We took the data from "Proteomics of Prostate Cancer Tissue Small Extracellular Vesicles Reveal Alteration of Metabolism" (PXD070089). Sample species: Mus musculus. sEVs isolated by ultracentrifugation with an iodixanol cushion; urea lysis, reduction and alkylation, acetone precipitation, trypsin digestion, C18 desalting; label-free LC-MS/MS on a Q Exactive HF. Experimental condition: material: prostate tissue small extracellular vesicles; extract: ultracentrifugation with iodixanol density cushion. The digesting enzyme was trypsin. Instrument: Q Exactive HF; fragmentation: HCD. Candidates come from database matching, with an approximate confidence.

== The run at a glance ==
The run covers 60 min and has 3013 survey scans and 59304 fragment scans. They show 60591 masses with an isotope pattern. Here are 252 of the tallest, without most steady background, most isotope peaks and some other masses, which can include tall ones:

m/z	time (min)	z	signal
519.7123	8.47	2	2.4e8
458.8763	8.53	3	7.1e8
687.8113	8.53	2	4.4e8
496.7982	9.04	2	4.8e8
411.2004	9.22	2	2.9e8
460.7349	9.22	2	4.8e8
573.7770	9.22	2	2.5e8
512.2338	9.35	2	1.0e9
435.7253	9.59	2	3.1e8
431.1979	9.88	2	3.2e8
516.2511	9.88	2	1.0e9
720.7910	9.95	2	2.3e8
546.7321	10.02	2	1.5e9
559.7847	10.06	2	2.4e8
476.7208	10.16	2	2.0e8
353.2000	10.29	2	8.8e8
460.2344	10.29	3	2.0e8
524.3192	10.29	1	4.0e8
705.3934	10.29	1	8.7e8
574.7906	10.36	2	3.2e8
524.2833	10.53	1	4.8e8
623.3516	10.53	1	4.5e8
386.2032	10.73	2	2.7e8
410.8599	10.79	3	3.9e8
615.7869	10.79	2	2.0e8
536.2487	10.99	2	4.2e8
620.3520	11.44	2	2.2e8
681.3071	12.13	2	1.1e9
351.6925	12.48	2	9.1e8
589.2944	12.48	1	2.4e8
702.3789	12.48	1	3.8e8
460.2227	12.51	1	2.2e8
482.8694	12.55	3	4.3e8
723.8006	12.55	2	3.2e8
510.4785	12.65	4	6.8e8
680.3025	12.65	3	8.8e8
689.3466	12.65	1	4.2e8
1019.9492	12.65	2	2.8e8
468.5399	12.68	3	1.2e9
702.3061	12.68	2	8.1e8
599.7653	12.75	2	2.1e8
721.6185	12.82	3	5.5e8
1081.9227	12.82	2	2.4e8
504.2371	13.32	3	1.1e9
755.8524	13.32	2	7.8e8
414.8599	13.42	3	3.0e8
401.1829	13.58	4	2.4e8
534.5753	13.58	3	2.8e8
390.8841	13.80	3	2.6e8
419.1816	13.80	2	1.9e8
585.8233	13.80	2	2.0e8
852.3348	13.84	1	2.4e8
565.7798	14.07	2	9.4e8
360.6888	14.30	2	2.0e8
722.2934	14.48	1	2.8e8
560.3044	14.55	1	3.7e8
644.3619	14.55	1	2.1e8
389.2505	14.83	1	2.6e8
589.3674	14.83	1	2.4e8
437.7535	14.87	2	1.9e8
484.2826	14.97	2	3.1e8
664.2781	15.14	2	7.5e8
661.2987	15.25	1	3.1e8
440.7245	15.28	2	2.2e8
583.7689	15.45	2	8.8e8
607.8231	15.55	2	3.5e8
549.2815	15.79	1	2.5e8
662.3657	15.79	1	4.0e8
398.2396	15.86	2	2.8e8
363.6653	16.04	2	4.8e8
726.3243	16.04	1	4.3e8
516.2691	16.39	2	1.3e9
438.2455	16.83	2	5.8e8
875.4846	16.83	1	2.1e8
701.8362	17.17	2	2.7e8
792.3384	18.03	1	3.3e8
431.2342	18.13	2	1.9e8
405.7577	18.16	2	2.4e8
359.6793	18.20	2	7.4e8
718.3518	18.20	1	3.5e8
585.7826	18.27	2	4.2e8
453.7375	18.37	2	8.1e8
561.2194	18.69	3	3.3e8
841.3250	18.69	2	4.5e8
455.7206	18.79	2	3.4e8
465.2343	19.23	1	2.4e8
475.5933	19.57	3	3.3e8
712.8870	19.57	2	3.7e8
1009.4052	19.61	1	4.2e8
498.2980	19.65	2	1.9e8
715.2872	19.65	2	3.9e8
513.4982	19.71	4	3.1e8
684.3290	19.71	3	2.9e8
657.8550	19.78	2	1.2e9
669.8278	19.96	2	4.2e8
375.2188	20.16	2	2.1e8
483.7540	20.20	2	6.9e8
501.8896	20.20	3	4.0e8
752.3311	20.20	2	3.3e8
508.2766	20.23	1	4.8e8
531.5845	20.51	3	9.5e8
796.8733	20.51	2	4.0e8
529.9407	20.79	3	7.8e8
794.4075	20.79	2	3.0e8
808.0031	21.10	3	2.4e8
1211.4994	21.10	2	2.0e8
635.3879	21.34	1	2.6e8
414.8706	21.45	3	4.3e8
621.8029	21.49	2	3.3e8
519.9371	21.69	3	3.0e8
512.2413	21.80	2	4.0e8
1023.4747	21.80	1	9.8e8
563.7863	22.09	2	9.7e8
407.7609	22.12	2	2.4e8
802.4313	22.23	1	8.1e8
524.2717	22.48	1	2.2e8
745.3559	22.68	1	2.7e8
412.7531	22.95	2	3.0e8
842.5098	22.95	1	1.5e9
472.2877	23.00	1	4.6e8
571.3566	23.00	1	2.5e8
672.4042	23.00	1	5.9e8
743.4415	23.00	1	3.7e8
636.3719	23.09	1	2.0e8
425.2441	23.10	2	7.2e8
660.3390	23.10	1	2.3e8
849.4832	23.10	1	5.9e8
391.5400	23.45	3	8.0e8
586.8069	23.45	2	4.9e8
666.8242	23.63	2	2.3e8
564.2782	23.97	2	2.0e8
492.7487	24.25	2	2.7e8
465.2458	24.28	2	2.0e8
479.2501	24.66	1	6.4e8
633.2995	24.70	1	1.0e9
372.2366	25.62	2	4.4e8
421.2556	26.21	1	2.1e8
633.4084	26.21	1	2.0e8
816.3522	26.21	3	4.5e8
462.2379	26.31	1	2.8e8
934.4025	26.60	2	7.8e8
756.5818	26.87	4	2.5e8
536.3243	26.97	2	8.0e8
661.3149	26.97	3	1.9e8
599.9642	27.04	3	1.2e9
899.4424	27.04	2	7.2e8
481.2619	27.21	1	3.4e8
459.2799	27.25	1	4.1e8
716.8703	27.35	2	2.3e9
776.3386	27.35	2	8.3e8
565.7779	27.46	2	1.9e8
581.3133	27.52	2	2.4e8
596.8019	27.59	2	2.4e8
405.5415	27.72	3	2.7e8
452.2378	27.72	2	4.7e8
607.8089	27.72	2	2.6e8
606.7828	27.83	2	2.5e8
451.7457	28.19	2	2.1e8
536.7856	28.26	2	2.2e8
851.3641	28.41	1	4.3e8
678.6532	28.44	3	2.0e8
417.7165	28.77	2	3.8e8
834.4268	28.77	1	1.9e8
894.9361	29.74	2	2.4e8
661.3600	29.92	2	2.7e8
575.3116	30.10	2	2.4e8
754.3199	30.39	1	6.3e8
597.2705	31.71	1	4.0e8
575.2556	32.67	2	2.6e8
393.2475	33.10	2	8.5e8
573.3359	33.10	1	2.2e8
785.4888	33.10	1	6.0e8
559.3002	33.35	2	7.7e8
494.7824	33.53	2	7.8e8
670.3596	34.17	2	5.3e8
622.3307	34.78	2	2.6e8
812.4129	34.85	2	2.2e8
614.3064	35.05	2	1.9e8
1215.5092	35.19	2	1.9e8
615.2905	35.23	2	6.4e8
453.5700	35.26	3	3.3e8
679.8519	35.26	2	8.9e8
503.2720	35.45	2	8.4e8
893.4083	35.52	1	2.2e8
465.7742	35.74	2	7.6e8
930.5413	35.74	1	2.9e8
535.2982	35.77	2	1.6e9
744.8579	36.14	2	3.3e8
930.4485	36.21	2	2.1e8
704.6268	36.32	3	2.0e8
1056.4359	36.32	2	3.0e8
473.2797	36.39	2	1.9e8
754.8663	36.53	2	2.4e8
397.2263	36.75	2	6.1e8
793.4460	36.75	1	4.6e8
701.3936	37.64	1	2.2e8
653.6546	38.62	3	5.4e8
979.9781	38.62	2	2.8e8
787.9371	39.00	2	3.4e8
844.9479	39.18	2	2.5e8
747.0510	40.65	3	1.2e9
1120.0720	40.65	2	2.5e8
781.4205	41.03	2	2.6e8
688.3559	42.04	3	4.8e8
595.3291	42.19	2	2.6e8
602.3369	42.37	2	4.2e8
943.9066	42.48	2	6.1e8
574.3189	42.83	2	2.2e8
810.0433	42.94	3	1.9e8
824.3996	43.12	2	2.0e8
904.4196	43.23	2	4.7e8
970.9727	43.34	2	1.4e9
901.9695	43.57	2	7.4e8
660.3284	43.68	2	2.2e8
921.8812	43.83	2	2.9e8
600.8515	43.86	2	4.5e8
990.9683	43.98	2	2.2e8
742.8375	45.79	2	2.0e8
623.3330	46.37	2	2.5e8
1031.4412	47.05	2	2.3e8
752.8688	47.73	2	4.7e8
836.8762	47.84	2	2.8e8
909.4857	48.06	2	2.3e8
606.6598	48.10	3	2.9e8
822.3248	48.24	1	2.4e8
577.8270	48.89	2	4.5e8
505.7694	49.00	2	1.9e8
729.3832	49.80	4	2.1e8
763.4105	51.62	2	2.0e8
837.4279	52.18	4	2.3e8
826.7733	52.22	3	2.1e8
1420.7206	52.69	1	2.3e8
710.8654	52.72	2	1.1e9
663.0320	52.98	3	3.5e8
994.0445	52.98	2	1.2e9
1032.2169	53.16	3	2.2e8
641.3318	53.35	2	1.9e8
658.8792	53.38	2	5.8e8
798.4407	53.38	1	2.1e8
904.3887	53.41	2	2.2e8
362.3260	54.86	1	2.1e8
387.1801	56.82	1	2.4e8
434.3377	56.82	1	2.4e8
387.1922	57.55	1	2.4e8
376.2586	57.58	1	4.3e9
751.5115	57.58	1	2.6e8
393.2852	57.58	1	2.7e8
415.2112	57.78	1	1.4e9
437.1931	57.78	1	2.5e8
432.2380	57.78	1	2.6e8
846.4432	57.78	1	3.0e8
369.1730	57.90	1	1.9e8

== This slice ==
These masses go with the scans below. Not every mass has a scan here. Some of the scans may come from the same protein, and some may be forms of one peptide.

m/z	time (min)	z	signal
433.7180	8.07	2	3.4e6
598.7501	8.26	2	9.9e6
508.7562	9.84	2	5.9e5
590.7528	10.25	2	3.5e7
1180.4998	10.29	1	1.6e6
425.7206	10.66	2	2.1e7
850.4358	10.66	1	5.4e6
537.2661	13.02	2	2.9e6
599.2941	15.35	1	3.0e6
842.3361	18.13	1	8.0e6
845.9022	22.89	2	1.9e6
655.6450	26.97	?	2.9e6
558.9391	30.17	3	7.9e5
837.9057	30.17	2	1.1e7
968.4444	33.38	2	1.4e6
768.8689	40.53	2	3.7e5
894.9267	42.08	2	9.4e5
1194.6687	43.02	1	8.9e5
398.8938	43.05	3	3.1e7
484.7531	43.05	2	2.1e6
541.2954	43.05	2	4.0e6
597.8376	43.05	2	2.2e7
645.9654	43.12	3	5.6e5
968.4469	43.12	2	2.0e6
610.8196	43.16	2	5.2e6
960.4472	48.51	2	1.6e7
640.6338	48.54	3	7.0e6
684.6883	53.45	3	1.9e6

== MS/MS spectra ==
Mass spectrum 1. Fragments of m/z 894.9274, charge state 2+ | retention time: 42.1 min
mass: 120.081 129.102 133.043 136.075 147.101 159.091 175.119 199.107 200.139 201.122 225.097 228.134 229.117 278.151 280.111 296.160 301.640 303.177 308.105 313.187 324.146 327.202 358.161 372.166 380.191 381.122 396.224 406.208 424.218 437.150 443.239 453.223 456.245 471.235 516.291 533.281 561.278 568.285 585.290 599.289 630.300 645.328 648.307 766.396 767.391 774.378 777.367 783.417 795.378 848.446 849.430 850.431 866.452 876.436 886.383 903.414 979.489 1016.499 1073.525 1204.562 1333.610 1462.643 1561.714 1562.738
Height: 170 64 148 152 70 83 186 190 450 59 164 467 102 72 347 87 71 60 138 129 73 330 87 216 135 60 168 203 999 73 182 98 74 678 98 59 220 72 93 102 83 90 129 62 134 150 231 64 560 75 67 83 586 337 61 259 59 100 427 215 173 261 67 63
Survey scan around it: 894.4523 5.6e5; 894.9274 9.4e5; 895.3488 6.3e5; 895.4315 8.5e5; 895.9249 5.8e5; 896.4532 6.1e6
Fragment assignments: y1 at 175.119; a2 at 200.139; b2 at 228.134; y2 at 303.177; b3 at 327.202; int VEE at 358.161; b4 at 456.245; y4 at 516.291; b5 at 585.290; y5 at 645.328; y6 at 774.378; y7-NH3 at 886.383; y7 at 903.414; y8 at 1016.499; y9 at 1073.525; y10 at 1204.562; y11 at 1333.610; y12 at 1462.643; y13 at 1561.714
Best hit: NLVEEMGIEEENVQR
Match confidence: near certain, 99%
Alternative assignments: nothing close

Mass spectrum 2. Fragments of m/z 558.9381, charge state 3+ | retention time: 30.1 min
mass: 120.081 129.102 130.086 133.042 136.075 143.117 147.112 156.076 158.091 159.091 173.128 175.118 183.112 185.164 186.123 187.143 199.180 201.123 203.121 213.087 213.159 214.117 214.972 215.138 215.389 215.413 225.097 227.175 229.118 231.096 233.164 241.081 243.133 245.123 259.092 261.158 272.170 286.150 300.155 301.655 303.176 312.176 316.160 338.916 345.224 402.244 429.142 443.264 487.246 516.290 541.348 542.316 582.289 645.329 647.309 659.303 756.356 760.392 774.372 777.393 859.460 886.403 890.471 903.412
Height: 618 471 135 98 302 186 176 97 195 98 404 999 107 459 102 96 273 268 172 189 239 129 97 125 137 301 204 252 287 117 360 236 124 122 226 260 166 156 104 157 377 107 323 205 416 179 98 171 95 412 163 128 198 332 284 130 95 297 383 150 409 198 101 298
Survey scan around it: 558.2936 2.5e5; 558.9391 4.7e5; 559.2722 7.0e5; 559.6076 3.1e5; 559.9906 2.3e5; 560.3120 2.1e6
Compared with scan 1, the neutral mass is about 114.05 Da lighter. The peaks in common include that scan's y1, y2, y4, y5, y6 and y7. Shifted by that mass: that scan's b3 to 213.159 (b2 here).
Fragment assignments: y1-NH3 at 158.091; y1 at 175.118; a2 at 185.164; b2 at 213.159; y2-NH3 at 286.150; int GIE at 300.155; y2 at 303.176; y3 at 402.244; y4 at 516.290; y5 at 645.329; b6 at 659.303; y6-H2O at 756.356; y6 at 774.372; y7 at 903.412
Best hit: LVEEMGIEEENVQR
Match confidence: near certain, 99%
Alternative assignments: nothing close

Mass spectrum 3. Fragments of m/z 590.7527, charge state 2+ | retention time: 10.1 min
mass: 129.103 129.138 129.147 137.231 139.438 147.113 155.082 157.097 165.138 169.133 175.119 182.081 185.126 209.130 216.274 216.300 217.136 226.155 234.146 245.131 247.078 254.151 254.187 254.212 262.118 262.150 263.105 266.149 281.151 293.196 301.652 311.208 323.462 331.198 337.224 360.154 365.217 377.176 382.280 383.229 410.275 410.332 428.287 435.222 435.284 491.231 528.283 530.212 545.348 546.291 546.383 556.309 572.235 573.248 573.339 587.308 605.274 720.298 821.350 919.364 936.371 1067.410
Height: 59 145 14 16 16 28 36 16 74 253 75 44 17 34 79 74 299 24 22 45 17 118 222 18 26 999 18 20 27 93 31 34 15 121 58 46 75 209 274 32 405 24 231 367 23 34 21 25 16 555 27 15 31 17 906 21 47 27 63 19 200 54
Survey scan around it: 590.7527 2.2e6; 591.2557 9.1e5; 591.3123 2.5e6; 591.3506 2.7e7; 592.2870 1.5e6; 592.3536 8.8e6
Fragment assignments: y1-H2O at 129.103; y1 at 147.113; a2 at 217.136; y2 at 234.146; b2 at 245.131; y3 at 331.198; b3 at 360.154; y4 at 491.231; y5 at 605.274; y6 at 720.298; y7 at 821.350; y8 at 936.371; y9 at 1067.410
Best hit: IMDTDNC[Carbamidomethyl]PSK
Match confidence: very likely, 90%
Alternative assignments: nothing close

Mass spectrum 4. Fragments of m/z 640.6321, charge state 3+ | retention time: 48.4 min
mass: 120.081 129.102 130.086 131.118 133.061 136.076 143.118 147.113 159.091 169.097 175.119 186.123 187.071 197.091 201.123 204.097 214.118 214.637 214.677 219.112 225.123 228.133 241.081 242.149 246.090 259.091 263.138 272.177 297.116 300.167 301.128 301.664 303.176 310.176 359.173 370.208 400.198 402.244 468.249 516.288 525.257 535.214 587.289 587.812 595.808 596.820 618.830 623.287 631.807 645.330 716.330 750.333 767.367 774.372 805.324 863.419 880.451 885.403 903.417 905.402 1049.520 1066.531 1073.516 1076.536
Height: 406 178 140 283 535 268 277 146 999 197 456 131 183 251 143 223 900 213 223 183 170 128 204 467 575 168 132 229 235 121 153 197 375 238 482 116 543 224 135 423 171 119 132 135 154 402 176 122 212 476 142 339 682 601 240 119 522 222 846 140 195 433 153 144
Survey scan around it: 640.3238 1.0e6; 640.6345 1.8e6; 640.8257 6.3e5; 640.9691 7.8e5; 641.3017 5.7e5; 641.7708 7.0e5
Against scan 1, the neutral mass is about 131.03 Da heavier. The peaks in common include scan 1's y1, y2, y4, y5, y6, y7 and y9. Shifted by that mass: that scan's b2 to 359.173 (b3 here), b4 to 587.289 (b5 here), b5 to 716.330 (b6 here).
Fragment assignments: y1 at 175.119; b2 at 246.090; y2 at 303.176; b3 at 359.173; y3 at 402.244; y4 at 516.288; b5 at 587.289; y5 at 645.330; b6 at 716.330; y6 at 774.372; y7-H2O at 885.403; y7 at 903.417; y9 at 1073.516
Best hit: MNLVEEMGIEEENVQR
Match confidence: near certain, 99%
Alternative assignments: nothing close

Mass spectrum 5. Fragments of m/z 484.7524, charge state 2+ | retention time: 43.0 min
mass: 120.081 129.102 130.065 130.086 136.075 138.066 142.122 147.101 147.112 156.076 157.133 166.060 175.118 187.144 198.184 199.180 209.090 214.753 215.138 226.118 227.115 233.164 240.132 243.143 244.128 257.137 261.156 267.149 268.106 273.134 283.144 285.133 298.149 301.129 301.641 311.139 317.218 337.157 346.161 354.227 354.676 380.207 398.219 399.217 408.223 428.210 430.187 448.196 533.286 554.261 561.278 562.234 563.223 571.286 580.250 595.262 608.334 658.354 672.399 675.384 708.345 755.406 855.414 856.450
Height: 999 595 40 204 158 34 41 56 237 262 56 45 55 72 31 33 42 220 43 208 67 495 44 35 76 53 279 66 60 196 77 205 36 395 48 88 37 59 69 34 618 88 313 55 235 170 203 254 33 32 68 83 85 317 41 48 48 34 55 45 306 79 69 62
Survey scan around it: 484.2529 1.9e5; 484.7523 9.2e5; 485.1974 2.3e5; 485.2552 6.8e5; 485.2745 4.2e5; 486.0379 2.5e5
Fragment assignments: F immonium at 120.081; y1-H2O at 129.102; y1-NH3 at 130.086; Y immonium at 136.075; y1 at 147.112; a2 at 233.164; y2-H2O at 243.143; y2-NH3 at 244.128; int FH-CO at 257.137; b2 at 261.156; int HY-CO at 273.134; int YF-CO at 283.144; int FH at 285.133; int HY at 301.129; int YF at 311.139; y5-NH3^2 at 346.161; b5^2 at 354.676; b3-H2O at 380.207; b3 at 398.219; y3 at 408.223; y6^2 at 428.210; int FHY at 448.196; a4 at 533.286; y4-NH3 at 554.261; b4 at 561.278; int HYFN at 562.234; y4 at 571.286; int FHYF at 595.262; b5 at 708.345; y6 at 855.414
Best hit: LFHYFNK
Match confidence: near certain, 99%
Alternative assignments: nothing close

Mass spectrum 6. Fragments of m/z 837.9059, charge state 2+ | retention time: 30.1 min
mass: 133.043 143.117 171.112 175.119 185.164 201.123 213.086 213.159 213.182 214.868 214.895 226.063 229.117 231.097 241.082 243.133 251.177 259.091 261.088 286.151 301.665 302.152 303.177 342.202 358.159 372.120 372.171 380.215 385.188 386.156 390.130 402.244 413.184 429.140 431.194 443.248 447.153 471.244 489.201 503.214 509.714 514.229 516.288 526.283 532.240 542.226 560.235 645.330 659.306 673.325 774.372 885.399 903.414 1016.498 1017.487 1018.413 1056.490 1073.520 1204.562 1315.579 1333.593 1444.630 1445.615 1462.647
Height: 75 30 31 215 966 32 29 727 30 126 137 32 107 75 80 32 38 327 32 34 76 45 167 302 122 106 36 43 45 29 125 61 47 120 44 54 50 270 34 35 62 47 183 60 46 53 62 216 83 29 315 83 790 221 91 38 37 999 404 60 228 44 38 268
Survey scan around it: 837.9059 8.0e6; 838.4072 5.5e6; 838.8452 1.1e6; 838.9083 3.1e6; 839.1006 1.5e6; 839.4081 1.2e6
Same neutral mass as scan 2, at another charge and at about the same time. Shared peaks include that scan's b6, y1, y2, y3, y4, y5, y6 and y7.
Fragment assignments: int GI-CO at 143.117; int GI at 171.112; y1 at 175.119; a2 at 185.164; int VE-CO at 201.123; b2 at 213.159; int VE at 229.117; int EE-CO at 231.097; int EE-H2O at 241.082; int IE at 243.133; int EE at 259.091; int EM at 261.088; y2-NH3 at 286.151; int MGI at 302.152; y2 at 303.177; b3 at 342.202; int VEE at 358.159; int EEM-H2O at 372.120; int EEM at 390.130; y3 at 402.244; int EMGI at 431.194; a4 at 443.248; int EEMG at 447.153; b4 at 471.244; int VEEM at 489.201; y4 at 516.288; y5 at 645.330; b6 at 659.306; y6 at 774.372; y7-H2O at 885.399; y7 at 903.414; y8 at 1016.498; y9-NH3 at 1056.490; y9 at 1073.520; y10 at 1204.562; y11 at 1333.593; y12-H2O at 1444.630; y12-NH3 at 1445.615; y12 at 1462.647
Best hit: LVEEMGIEEENVQR
Match confidence: near certain, 99%
Alternative assignments: nothing close

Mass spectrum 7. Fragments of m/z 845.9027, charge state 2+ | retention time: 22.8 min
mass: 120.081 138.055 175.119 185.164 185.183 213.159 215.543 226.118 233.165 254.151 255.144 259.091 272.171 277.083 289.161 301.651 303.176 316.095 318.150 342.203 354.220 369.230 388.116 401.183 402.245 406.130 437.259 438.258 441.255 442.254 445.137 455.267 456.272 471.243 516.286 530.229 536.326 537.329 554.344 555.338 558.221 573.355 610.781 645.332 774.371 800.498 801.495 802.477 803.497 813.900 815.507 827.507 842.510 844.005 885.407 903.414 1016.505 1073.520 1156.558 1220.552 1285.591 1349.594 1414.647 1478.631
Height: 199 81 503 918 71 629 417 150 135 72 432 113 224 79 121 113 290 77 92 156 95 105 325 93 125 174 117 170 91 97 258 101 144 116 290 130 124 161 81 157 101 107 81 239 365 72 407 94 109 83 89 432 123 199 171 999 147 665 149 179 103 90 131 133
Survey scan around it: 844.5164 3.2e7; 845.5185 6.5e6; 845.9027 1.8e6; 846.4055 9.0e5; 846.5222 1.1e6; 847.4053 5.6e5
Compared with scan 6, this peptide measures about 15.99 Da heavier. Recurring here: that scan's y2, y3, y4, y5, y6, y7, y8 and y9. Moved by the same mass: scan 6's y10 to 1220.552, y11 to 1349.594, y12 to 1478.631.
Fragment assignments: y1 at 175.119; a2 at 185.164; b2 at 213.159; int EE at 259.091; int EM[Oxidation] at 277.083; y2 at 303.176; int M[Oxidation]GI at 318.150; b3 at 342.203; int EEM[Oxidation]-H2O at 388.116; y3 at 402.245; int EEM[Oxidation] at 406.130; b4 at 471.243; y4 at 516.286; y10^2 at 610.781; y5 at 645.332; y6 at 774.371; prec-CH4SO^2 at 813.900; y7-H2O at 885.407; y7 at 903.414; y8 at 1016.505; y9 at 1073.520; y10-CH4SO at 1156.558; y10 at 1220.552; y11-CH4SO at 1285.591; y11 at 1349.594; y12-CH4SO at 1414.647; y12 at 1478.631
Best hit: LVEEM[Oxidation]GIEEENVQR
Match confidence: near certain, 99%
Alternative assignments: nothing close

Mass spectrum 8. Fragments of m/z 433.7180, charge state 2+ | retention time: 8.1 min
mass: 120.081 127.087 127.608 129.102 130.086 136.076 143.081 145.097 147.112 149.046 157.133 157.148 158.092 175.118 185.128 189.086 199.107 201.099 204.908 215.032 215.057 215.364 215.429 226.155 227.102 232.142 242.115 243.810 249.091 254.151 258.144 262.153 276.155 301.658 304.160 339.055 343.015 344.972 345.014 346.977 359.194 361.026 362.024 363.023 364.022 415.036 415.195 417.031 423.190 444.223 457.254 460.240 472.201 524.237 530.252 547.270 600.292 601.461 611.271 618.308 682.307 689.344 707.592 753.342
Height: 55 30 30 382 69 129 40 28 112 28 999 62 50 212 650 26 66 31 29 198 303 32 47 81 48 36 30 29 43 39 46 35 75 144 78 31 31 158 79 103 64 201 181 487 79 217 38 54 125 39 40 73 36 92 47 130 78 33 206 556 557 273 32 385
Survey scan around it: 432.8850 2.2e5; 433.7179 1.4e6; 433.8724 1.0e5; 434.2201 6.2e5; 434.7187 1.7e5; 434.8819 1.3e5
Fragment assignments: y1-H2O at 129.102; y1-NH3 at 130.086; y1 at 147.112; a2 at 157.133; b2 at 185.128; y2-H2O at 258.144; y2 at 276.155; y3-CH4SO at 359.194; y3 at 423.190; y4-CH4SO at 460.240; y4 at 524.237; y5-CH4SO at 547.270; y5 at 611.271; y6-CH4SO at 618.308; y6 at 682.307; y7-CH4SO at 689.344; y7 at 753.342
Best hit: LAASTM[Oxidation]EK
Match confidence: near certain, 99%
Alternative assignments: nothing close

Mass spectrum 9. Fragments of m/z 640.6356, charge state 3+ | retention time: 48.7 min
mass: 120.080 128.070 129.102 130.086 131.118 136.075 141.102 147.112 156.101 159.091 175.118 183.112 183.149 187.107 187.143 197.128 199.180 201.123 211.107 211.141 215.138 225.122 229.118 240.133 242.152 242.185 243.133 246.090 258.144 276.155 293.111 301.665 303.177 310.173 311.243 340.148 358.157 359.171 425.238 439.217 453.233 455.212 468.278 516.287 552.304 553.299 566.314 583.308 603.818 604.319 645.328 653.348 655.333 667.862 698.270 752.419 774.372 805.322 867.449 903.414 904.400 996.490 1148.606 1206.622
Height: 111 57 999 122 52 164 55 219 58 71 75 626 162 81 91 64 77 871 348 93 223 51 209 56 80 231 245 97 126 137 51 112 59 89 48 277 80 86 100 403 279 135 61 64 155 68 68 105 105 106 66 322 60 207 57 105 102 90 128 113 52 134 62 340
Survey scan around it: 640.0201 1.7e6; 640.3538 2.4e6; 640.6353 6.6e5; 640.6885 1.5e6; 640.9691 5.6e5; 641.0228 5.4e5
Same precursor as scan 4 and at about the same time. The peaks in common include that scan's b2, b3, y1, y2, y4, y5, y6 and y7.
Fragment assignments: y1 at 175.118; b2 at 246.090; y2 at 303.177; b3 at 359.171; y4 at 516.287; y5 at 645.328; y6 at 774.372; y7 at 903.414
Best hit: MNLVEEMGIEEENVQR
Match confidence: very likely, 90%
Alternative assignments: nothing close

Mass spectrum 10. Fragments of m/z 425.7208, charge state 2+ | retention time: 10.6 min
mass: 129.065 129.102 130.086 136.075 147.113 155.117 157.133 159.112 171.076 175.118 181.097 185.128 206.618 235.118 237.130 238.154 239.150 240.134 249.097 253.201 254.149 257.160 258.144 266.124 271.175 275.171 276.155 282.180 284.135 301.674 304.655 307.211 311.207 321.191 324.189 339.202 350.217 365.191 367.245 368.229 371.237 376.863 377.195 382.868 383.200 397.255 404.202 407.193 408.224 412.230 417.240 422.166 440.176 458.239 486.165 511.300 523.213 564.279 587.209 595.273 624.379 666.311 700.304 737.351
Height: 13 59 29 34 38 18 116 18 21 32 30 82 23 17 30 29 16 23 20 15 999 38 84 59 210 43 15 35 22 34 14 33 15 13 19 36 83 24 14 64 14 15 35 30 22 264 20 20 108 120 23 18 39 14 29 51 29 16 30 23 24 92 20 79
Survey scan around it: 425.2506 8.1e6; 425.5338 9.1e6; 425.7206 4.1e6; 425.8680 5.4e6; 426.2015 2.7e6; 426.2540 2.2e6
Relative to scan 8, the neutral mass is about 15.99 Da lighter. Shared peaks include that scan's b2, y1 and y2. Shifted by that mass: scan 8's y3 to 407.193, y5 to 595.273, y6 to 666.311, y7 to 737.351.
Fragment assignments: y1-H2O at 129.102; y1-NH3 at 130.086; y1 at 147.113; a2 at 157.133; b2 at 185.128; b3-H2O at 238.154; y2-H2O at 258.144; y2 at 276.155; y3 at 407.193; y5 at 595.273; y6 at 666.311; y7 at 737.351
Best hit: LAASTMEK
Match confidence: near certain, 99%
Alternative assignments: nothing close

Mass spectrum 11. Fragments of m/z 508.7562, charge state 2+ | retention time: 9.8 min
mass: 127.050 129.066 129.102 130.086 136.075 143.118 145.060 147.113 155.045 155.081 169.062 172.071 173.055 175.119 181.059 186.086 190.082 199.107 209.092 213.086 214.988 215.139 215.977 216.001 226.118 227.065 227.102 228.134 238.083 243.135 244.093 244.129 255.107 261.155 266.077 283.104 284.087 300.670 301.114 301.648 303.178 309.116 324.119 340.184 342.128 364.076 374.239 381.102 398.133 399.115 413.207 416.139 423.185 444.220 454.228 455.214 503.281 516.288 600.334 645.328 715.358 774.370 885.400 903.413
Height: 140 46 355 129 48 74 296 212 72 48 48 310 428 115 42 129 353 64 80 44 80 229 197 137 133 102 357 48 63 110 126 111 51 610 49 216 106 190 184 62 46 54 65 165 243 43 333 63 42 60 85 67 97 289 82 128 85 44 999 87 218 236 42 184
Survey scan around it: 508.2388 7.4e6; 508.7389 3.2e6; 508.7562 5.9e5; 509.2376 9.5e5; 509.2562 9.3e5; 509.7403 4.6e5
Compared with scan 2, this peptide measures about 658.29 Da lighter. Shared peaks include that scan's y1, y2, y4, y5, y6 and y7.
Fragment assignments: y1 at 175.119; a2 at 215.139; b2 at 243.135; y2 at 303.178; y4 at 516.288; y5 at 645.328; y6 at 774.370; y7-H2O at 885.400; y7 at 903.413
Best hit: IEEENVQR
Match confidence: very likely, 90%
Alternative assignments: nothing close

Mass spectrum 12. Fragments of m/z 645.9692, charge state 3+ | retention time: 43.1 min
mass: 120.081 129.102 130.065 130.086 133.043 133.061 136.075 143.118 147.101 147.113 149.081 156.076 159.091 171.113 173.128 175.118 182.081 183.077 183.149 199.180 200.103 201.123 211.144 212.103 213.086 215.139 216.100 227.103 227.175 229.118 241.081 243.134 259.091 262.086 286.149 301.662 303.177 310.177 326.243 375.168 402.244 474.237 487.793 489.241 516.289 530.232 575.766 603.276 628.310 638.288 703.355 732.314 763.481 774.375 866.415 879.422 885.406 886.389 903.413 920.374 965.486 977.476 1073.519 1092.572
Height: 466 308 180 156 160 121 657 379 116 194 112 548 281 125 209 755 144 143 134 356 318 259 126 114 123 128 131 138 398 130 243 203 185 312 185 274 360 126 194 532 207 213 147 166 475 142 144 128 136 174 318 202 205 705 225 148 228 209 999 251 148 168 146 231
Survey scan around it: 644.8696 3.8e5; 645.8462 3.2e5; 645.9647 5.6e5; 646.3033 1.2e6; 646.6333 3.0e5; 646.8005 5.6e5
Against scan 9, the neutral mass is about 16.00 Da heavier. Shared peaks include that scan's y1, y2, y4, y6 and y7. Moved by the same mass: scan 9's b2 to 262.086, b3 to 375.168.
Fragment assignments: y1 at 175.118; b2 at 262.086; y2-NH3 at 286.149; y2 at 303.177; b3 at 375.168; y3 at 402.244; b4 at 474.237; y4 at 516.289; b5 at 603.276; y5-NH3 at 628.310; b6 at 732.314; y6 at 774.375; y7-H2O at 885.406; y7-NH3 at 886.389; y7 at 903.413; b8 at 920.374; y9 at 1073.519
Best hit: M[Oxidation]NLVEEMGIEEENVQR
Match confidence: very likely, 90%
Alternative assignments: nothing close

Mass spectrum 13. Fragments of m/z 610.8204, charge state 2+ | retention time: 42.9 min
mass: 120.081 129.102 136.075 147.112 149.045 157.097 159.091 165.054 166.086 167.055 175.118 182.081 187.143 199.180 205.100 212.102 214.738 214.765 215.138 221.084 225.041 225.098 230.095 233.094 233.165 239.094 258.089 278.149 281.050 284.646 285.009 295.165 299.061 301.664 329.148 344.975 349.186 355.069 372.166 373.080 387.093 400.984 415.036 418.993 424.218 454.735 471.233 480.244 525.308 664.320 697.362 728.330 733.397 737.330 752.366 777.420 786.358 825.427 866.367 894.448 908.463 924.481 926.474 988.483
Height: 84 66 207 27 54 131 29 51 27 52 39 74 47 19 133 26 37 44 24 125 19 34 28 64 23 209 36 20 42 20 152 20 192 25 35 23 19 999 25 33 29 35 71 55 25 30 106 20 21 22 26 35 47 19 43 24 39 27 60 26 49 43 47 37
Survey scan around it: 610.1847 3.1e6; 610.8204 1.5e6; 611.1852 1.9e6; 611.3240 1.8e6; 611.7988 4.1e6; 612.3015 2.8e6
Fragment assignments: Y immonium at 136.075; W immonium at 159.091; y1 at 182.081; y2 at 295.165; b6^2 at 349.186; b8-H2O^2 at 454.735; b6 at 697.362; b7 at 825.427; b8-H2O at 908.463; b8 at 926.474
Best hit: KIDGPWQTIY
Match confidence: likely, 70%
Alternative assignments: nothing close

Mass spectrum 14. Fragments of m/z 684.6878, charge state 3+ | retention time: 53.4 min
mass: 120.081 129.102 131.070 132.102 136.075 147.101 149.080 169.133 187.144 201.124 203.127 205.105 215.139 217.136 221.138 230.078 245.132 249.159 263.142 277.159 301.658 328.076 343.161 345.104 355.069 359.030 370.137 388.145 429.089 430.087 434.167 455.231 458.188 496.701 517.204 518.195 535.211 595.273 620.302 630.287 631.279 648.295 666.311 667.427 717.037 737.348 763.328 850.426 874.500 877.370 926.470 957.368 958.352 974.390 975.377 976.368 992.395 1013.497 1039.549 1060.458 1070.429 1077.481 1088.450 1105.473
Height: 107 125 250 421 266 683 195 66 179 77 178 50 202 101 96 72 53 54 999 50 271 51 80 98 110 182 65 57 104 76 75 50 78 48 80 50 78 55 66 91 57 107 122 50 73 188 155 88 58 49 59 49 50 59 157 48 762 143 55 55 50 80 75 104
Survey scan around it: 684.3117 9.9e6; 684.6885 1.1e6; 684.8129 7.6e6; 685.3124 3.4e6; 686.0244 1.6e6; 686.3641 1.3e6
Compared with scan 10, this peptide measures about 1201.61 Da heavier. The peaks in common include that scan's y5, y6 and y7.
Fragment assignments: y1-H2O at 129.102; Y immonium at 136.075; b8-NH3^2 at 455.231; y5 at 595.273; y6-H2O at 648.295; y6 at 666.311; y7 at 737.348; y8 at 850.426; b8 at 926.470; y9 at 1013.497; b9 at 1039.549
Best hit: KIDGPWQTIYLAASTMEK
Match confidence: very likely, 90%
Alternative assignments: nothing close

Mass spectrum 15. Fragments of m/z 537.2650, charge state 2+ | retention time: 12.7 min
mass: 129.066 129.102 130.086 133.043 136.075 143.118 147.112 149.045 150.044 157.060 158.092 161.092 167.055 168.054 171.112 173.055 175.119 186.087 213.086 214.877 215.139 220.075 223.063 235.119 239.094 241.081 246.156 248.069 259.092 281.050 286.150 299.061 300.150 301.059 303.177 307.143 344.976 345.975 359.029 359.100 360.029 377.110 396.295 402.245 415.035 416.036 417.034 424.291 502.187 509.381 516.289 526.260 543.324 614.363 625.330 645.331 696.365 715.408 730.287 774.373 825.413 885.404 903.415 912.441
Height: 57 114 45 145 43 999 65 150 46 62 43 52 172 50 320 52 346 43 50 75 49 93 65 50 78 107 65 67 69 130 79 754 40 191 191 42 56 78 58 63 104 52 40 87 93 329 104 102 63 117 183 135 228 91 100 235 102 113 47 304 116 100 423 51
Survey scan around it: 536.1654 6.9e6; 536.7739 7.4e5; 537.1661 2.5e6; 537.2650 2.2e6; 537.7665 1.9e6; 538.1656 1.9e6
Compared with scan 11, the neutral mass is about 57.02 Da heavier. Recurring here: that scan's y1, y2, y4, y5, y6 and y7.
Fragment assignments: a2 at 143.118; y1-NH3 at 158.092; b2 at 171.112; y1 at 175.119; y2-NH3 at 286.150; y2 at 303.177; y3 at 402.245; y4 at 516.289; y5 at 645.331; y6 at 774.373; y7-H2O at 885.404; y7 at 903.415
Best hit: GIEEENVQR
Match confidence: near certain, 99%
Alternative assignments: nothing close

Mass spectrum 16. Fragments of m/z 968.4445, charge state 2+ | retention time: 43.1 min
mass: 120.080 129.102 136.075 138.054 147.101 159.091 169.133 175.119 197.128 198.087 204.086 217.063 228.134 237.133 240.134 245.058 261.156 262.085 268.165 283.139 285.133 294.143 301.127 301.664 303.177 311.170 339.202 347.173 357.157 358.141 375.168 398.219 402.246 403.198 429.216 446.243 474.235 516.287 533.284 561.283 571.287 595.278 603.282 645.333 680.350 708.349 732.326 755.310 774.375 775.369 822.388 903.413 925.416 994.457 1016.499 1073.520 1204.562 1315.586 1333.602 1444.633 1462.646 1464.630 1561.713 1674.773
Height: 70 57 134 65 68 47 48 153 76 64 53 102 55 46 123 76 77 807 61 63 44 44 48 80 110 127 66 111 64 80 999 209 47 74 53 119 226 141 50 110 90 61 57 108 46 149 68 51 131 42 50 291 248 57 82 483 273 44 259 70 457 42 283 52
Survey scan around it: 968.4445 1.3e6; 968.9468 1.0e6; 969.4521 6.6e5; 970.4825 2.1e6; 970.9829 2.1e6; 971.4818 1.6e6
The same neutral mass as scan 12, in a different charge state and at about the same time. Shared peaks include scan 12's b6, y1, y2, y3, y4, y6, y7 and y9.
Fragment assignments: y1 at 175.119; b2-CH4SO at 198.087; int NL at 228.134; b2-NH3 at 245.058; b2 at 262.085; y2 at 303.177; b3-CH4SO at 311.170; a3 at 347.173; b3-H2O at 357.157; b3-NH3 at 358.141; b3 at 375.168; y3 at 402.246; a4 at 446.243; b4 at 474.235; y4 at 516.287; b5 at 603.282; y5 at 645.333; b6 at 732.326; y6 at 774.375; y7 at 903.413; y8 at 1016.499; y9 at 1073.520; y10 at 1204.562; y11-H2O at 1315.586; y11 at 1333.602; y12-H2O at 1444.633; y12 at 1462.646; y13 at 1561.713
Best hit: M[Oxidation]NLVEEMGIEEENVQR
Match confidence: near certain, 99%
Alternative assignments: nothing close

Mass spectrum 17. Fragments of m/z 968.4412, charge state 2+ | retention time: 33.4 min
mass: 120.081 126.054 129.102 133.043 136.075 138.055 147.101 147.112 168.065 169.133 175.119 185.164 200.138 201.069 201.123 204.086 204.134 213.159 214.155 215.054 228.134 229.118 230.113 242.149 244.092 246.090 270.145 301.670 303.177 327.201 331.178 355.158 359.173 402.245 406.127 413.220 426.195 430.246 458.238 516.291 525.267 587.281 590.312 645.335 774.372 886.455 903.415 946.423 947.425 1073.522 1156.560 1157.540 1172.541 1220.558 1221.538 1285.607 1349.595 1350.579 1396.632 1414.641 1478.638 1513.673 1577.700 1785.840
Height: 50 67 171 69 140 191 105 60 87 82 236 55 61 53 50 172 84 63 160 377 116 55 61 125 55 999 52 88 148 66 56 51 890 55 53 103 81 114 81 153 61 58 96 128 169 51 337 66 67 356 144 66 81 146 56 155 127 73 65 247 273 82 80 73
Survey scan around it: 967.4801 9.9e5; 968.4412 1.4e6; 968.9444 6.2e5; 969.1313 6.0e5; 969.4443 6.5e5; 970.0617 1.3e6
Same precursor as scan 16, but 10 min earlier. A modification may sit on another residue here, which would move the fragments between the two sites. Shared peaks include that scan's y1, y2, y3, y4, y5, y6, y7 and y9.
Fragment assignments: y1 at 175.119; int LV-CO at 185.164; int NL-CO at 200.138; int VE-CO at 201.123; int LV at 213.159; int NL at 228.134; int VE at 229.118; int EN at 244.092; b2 at 246.090; y2 at 303.177; int NLV at 327.201; a3 at 331.178; b3 at 359.173; y3 at 402.245; int EEM[Oxidation] at 406.127; a4 at 430.246; b4 at 458.238; y4 at 516.291; b5 at 587.281; y5 at 645.335; y6 at 774.372; y7 at 903.415; y9 at 1073.522; y10-CH4SO at 1156.560; y10 at 1220.558; y11-CH4SO at 1285.607; y11 at 1349.595; y12-CH4SO at 1414.641; y12 at 1478.638; y13 at 1577.700
Best hit: MNLVEEM[Oxidation]GIEEENVQR
Match confidence: near certain, 99%
Alternative assignments: nothing close

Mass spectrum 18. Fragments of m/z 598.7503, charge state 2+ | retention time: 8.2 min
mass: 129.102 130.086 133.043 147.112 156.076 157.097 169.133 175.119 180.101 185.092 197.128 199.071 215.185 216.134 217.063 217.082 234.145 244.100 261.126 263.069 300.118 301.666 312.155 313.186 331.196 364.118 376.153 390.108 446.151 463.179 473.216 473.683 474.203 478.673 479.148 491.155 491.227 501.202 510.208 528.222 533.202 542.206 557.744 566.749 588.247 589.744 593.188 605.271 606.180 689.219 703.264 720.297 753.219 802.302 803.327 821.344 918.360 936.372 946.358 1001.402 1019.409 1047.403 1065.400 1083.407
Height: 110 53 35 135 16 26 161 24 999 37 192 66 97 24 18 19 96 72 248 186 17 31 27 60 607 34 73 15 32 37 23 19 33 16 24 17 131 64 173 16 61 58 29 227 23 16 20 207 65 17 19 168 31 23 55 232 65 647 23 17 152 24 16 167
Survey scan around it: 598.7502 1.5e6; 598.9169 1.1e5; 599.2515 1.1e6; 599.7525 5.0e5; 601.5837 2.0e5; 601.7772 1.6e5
Against scan 3, the neutral mass is about 16.00 Da heavier. Recurring here: scan 3's y1, y2, y3, y4, y5, y6, y7 and y8. Shifted by that mass: that scan's b2 to 261.126, b3 to 376.153, y9 to 1083.407.
Fragment assignments: y1-H2O at 129.102; y1-NH3 at 130.086; C(cam) immonium at 133.043; y1 at 147.112; int PS-CO at 157.097; int PS at 185.092; b2-CH4SO at 197.128; int DT-H2O at 199.071; y2-H2O at 216.134; int DT at 217.082; y2 at 234.145; b2 at 261.126; int M[Oxidation]D at 263.069; b3-CH4SO at 312.155; y3-H2O at 313.186; y3 at 331.196; int M[Oxidation]DT at 364.118; b3 at 376.153; int DNC[Carbamidomethyl] at 390.108; int DTDN at 446.151; y4-H2O at 473.216; y4-NH3 at 474.203; int TDNC[Carbamidomethyl] at 491.155; y4 at 491.227; y9-CH4SO^2 at 510.208; y9-H2O^2 at 533.202; y9^2 at 542.206; prec-CH4SO^2 at 566.749; y5-NH3 at 588.247; prec-H2O^2 at 589.744; y5 at 605.271; y6-NH3 at 703.264; y6 at 720.297; b7-CH4SO at 802.302; y7-H2O at 803.327; y7 at 821.344; y8-H2O at 918.360; y8 at 936.372; y9-CH4SO at 1019.409; y9-H2O at 1065.400; y9 at 1083.407
Best hit: IM[Oxidation]DTDNC[Carbamidomethyl]PSK
Match confidence: near certain, 99%
Alternative assignments: nothing close

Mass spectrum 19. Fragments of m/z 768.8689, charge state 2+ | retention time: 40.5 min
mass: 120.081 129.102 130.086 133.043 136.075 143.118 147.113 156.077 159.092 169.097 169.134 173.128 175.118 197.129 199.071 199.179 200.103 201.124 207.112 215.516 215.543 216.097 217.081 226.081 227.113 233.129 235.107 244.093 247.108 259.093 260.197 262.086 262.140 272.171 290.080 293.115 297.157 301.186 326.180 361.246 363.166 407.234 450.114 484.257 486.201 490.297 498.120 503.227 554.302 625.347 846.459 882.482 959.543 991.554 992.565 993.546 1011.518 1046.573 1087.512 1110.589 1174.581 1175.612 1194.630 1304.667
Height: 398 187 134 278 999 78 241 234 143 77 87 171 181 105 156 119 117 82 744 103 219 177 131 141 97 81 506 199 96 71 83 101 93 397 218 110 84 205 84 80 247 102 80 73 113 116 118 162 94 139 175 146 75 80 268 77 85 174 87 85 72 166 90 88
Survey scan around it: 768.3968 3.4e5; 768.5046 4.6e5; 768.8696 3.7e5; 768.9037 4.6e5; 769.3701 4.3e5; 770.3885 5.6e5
Fragment assignments: F immonium at 120.081; y1-H2O at 129.102; y1-NH3 at 130.086; Y immonium at 136.075; y1 at 147.113; a2 at 207.112; b2 at 235.107; y2 at 260.197; b3 at 363.166; y3 at 407.234; y4 at 554.302; y8 at 882.482; y9 at 1011.518; y10-CH4SO at 1110.589; y10 at 1174.581
Best hit: YAQYEGSIAFM[Oxidation]LK
Match confidence: very likely, 90%
Alternative assignments: nothing close

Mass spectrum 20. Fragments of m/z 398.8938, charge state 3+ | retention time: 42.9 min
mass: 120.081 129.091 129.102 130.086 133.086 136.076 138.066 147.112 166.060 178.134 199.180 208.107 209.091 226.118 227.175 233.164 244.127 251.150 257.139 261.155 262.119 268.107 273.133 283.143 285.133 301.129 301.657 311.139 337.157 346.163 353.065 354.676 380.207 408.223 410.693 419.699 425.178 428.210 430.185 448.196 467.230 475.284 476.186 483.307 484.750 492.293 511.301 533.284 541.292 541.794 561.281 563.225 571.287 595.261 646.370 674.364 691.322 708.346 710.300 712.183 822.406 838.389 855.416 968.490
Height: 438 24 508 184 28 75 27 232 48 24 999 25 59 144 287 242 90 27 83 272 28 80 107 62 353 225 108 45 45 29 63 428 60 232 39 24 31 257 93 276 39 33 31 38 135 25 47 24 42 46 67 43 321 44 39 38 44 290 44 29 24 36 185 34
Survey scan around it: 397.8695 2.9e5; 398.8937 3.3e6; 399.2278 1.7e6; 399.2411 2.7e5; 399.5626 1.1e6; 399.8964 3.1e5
Compared with scan 5, this peptide measures about 226.17 Da heavier. The two peak together, so the shorter may have broken off the longer in the ion source. Shared peaks include that scan's y1, y3, y4, y6 and y6^2.
Fragment assignments: F immonium at 120.081; y1-H2O at 129.102; y1-NH3 at 130.086; Y immonium at 136.076; y1 at 147.112; a2 at 199.180; b2 at 227.175; y2-NH3 at 244.127; int FH-CO at 257.139; y2 at 261.155; int FN at 262.119; int HY-CO at 273.133; int YF-CO at 283.143; int FH at 285.133; int HY at 301.129; int YF at 311.139; y5-NH3^2 at 346.163; y5^2 at 354.676; y3 at 408.223; y6-NH3^2 at 419.699; int YFN at 425.178; y6^2 at 428.210; int FHY at 448.196; y7^2 at 484.750; int LLFH at 511.301; y8^2 at 541.292; y8^2 M+1 at 541.794; int LFHY at 561.281; y4 at 571.287; int FHYF at 595.261; y5-NH3 at 691.322; y5 at 708.346; y6-NH3 at 838.389; y6 at 855.416; y7 at 968.490
Best hit: ILLFHYFNK
Match confidence: near certain, 99%
Alternative assignments: nothing close

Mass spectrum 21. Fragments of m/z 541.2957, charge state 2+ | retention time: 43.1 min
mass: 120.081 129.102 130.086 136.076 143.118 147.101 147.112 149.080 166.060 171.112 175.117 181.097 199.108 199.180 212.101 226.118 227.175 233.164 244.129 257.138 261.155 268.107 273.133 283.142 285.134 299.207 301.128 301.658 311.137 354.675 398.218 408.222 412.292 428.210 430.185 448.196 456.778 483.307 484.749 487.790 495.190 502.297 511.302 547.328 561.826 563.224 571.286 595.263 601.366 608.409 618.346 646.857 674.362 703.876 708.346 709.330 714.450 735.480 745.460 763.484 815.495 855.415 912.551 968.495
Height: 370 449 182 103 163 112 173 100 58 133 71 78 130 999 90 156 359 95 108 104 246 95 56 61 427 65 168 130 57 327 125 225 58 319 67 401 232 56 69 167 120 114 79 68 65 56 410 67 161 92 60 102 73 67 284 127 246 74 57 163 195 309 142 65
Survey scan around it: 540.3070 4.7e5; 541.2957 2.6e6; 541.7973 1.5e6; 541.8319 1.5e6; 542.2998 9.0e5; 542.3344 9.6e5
Against scan 20, the neutral mass is about 113.08 Da lighter. The two peak together, so the shorter may have broken off the longer in the ion source. Shared peaks include scan 20's y3, y4, y5, y5^2, y6, y6^2, y7 and y7^2.
Fragment assignments: F immonium at 120.081; y1-H2O at 129.102; y1-NH3 at 130.086; Y immonium at 136.076; y1 at 147.112; a2 at 199.180; b2 at 227.175; y2-NH3 at 244.129; int FH-CO at 257.138; y2 at 261.155; int HY-CO at 273.133; int YF-CO at 283.142; int FH at 285.134; int HY at 301.128; int YF at 311.137; y5^2 at 354.675; int LFH at 398.218; y3 at 408.222; y6^2 at 428.210; int FHY at 448.196; a4 at 483.307; y7^2 at 484.749; b4 at 511.302; y4 at 571.286; int FHYF at 595.263; b5 at 674.362; y5 at 708.346; y6 at 855.415; y7 at 968.495
Best hit: LLFHYFNK
Match confidence: near certain, 99%
Alternative assignments: nothing close

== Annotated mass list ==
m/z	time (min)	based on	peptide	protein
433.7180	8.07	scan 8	LAASTM[Oxidation]EK	Pbsn
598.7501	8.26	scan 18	IM[Oxidation]DTDNC[Carbamidomethyl]PSK	Pbsn
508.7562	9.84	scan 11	IEEENVQR	Pbsn
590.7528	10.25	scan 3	IMDTDNC[Carbamidomethyl]PSK	Pbsn
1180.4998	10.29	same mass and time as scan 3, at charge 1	IMDTDNC[Carbamidomethyl]PSK	Pbsn
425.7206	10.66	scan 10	LAASTMEK	Pbsn
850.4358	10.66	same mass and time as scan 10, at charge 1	LAASTMEK	Pbsn
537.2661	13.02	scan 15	GIEEENVQR	Pbsn
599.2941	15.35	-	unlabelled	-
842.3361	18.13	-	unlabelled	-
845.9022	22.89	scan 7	LVEEM[Oxidation]GIEEENVQR	Pbsn
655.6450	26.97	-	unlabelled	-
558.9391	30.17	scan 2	LVEEMGIEEENVQR	Pbsn
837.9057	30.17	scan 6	LVEEMGIEEENVQR	Pbsn
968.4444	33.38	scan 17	MNLVEEM[Oxidation]GIEEENVQR	Pbsn
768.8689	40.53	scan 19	YAQYEGSIAFM[Oxidation]LK	Pbsn
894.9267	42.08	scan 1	NLVEEMGIEEENVQR	Pbsn
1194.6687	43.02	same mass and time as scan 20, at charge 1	ILLFHYFNK	Pbsn
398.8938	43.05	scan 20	ILLFHYFNK	Pbsn
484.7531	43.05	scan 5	LFHYFNK	Pbsn
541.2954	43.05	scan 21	LLFHYFNK	Pbsn
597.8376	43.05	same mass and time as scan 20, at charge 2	ILLFHYFNK	Pbsn
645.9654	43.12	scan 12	M[Oxidation]NLVEEMGIEEENVQR	Pbsn
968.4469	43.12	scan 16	M[Oxidation]NLVEEMGIEEENVQR	Pbsn
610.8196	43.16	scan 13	KIDGPWQTIY (uncertain)	Pbsn, if the peptide is right
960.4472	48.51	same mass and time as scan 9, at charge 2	MNLVEEMGIEEENVQR	Pbsn
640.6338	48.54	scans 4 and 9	MNLVEEMGIEEENVQR	Pbsn
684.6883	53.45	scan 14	KIDGPWQTIYLAASTMEK	Pbsn

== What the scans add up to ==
- Scans 1, 2, 3, 4, 5, 6, 7, 8, 9, 10, 11, 12, 14, 15, 16, 17, 18, 19, 20 and 21: 12 peptides of Probasin (Pbsn, O08976). These scans cover residues 25-42, 92-104, 110-118 and 146-171 of its 174 residues. Scan 13 may belong here too.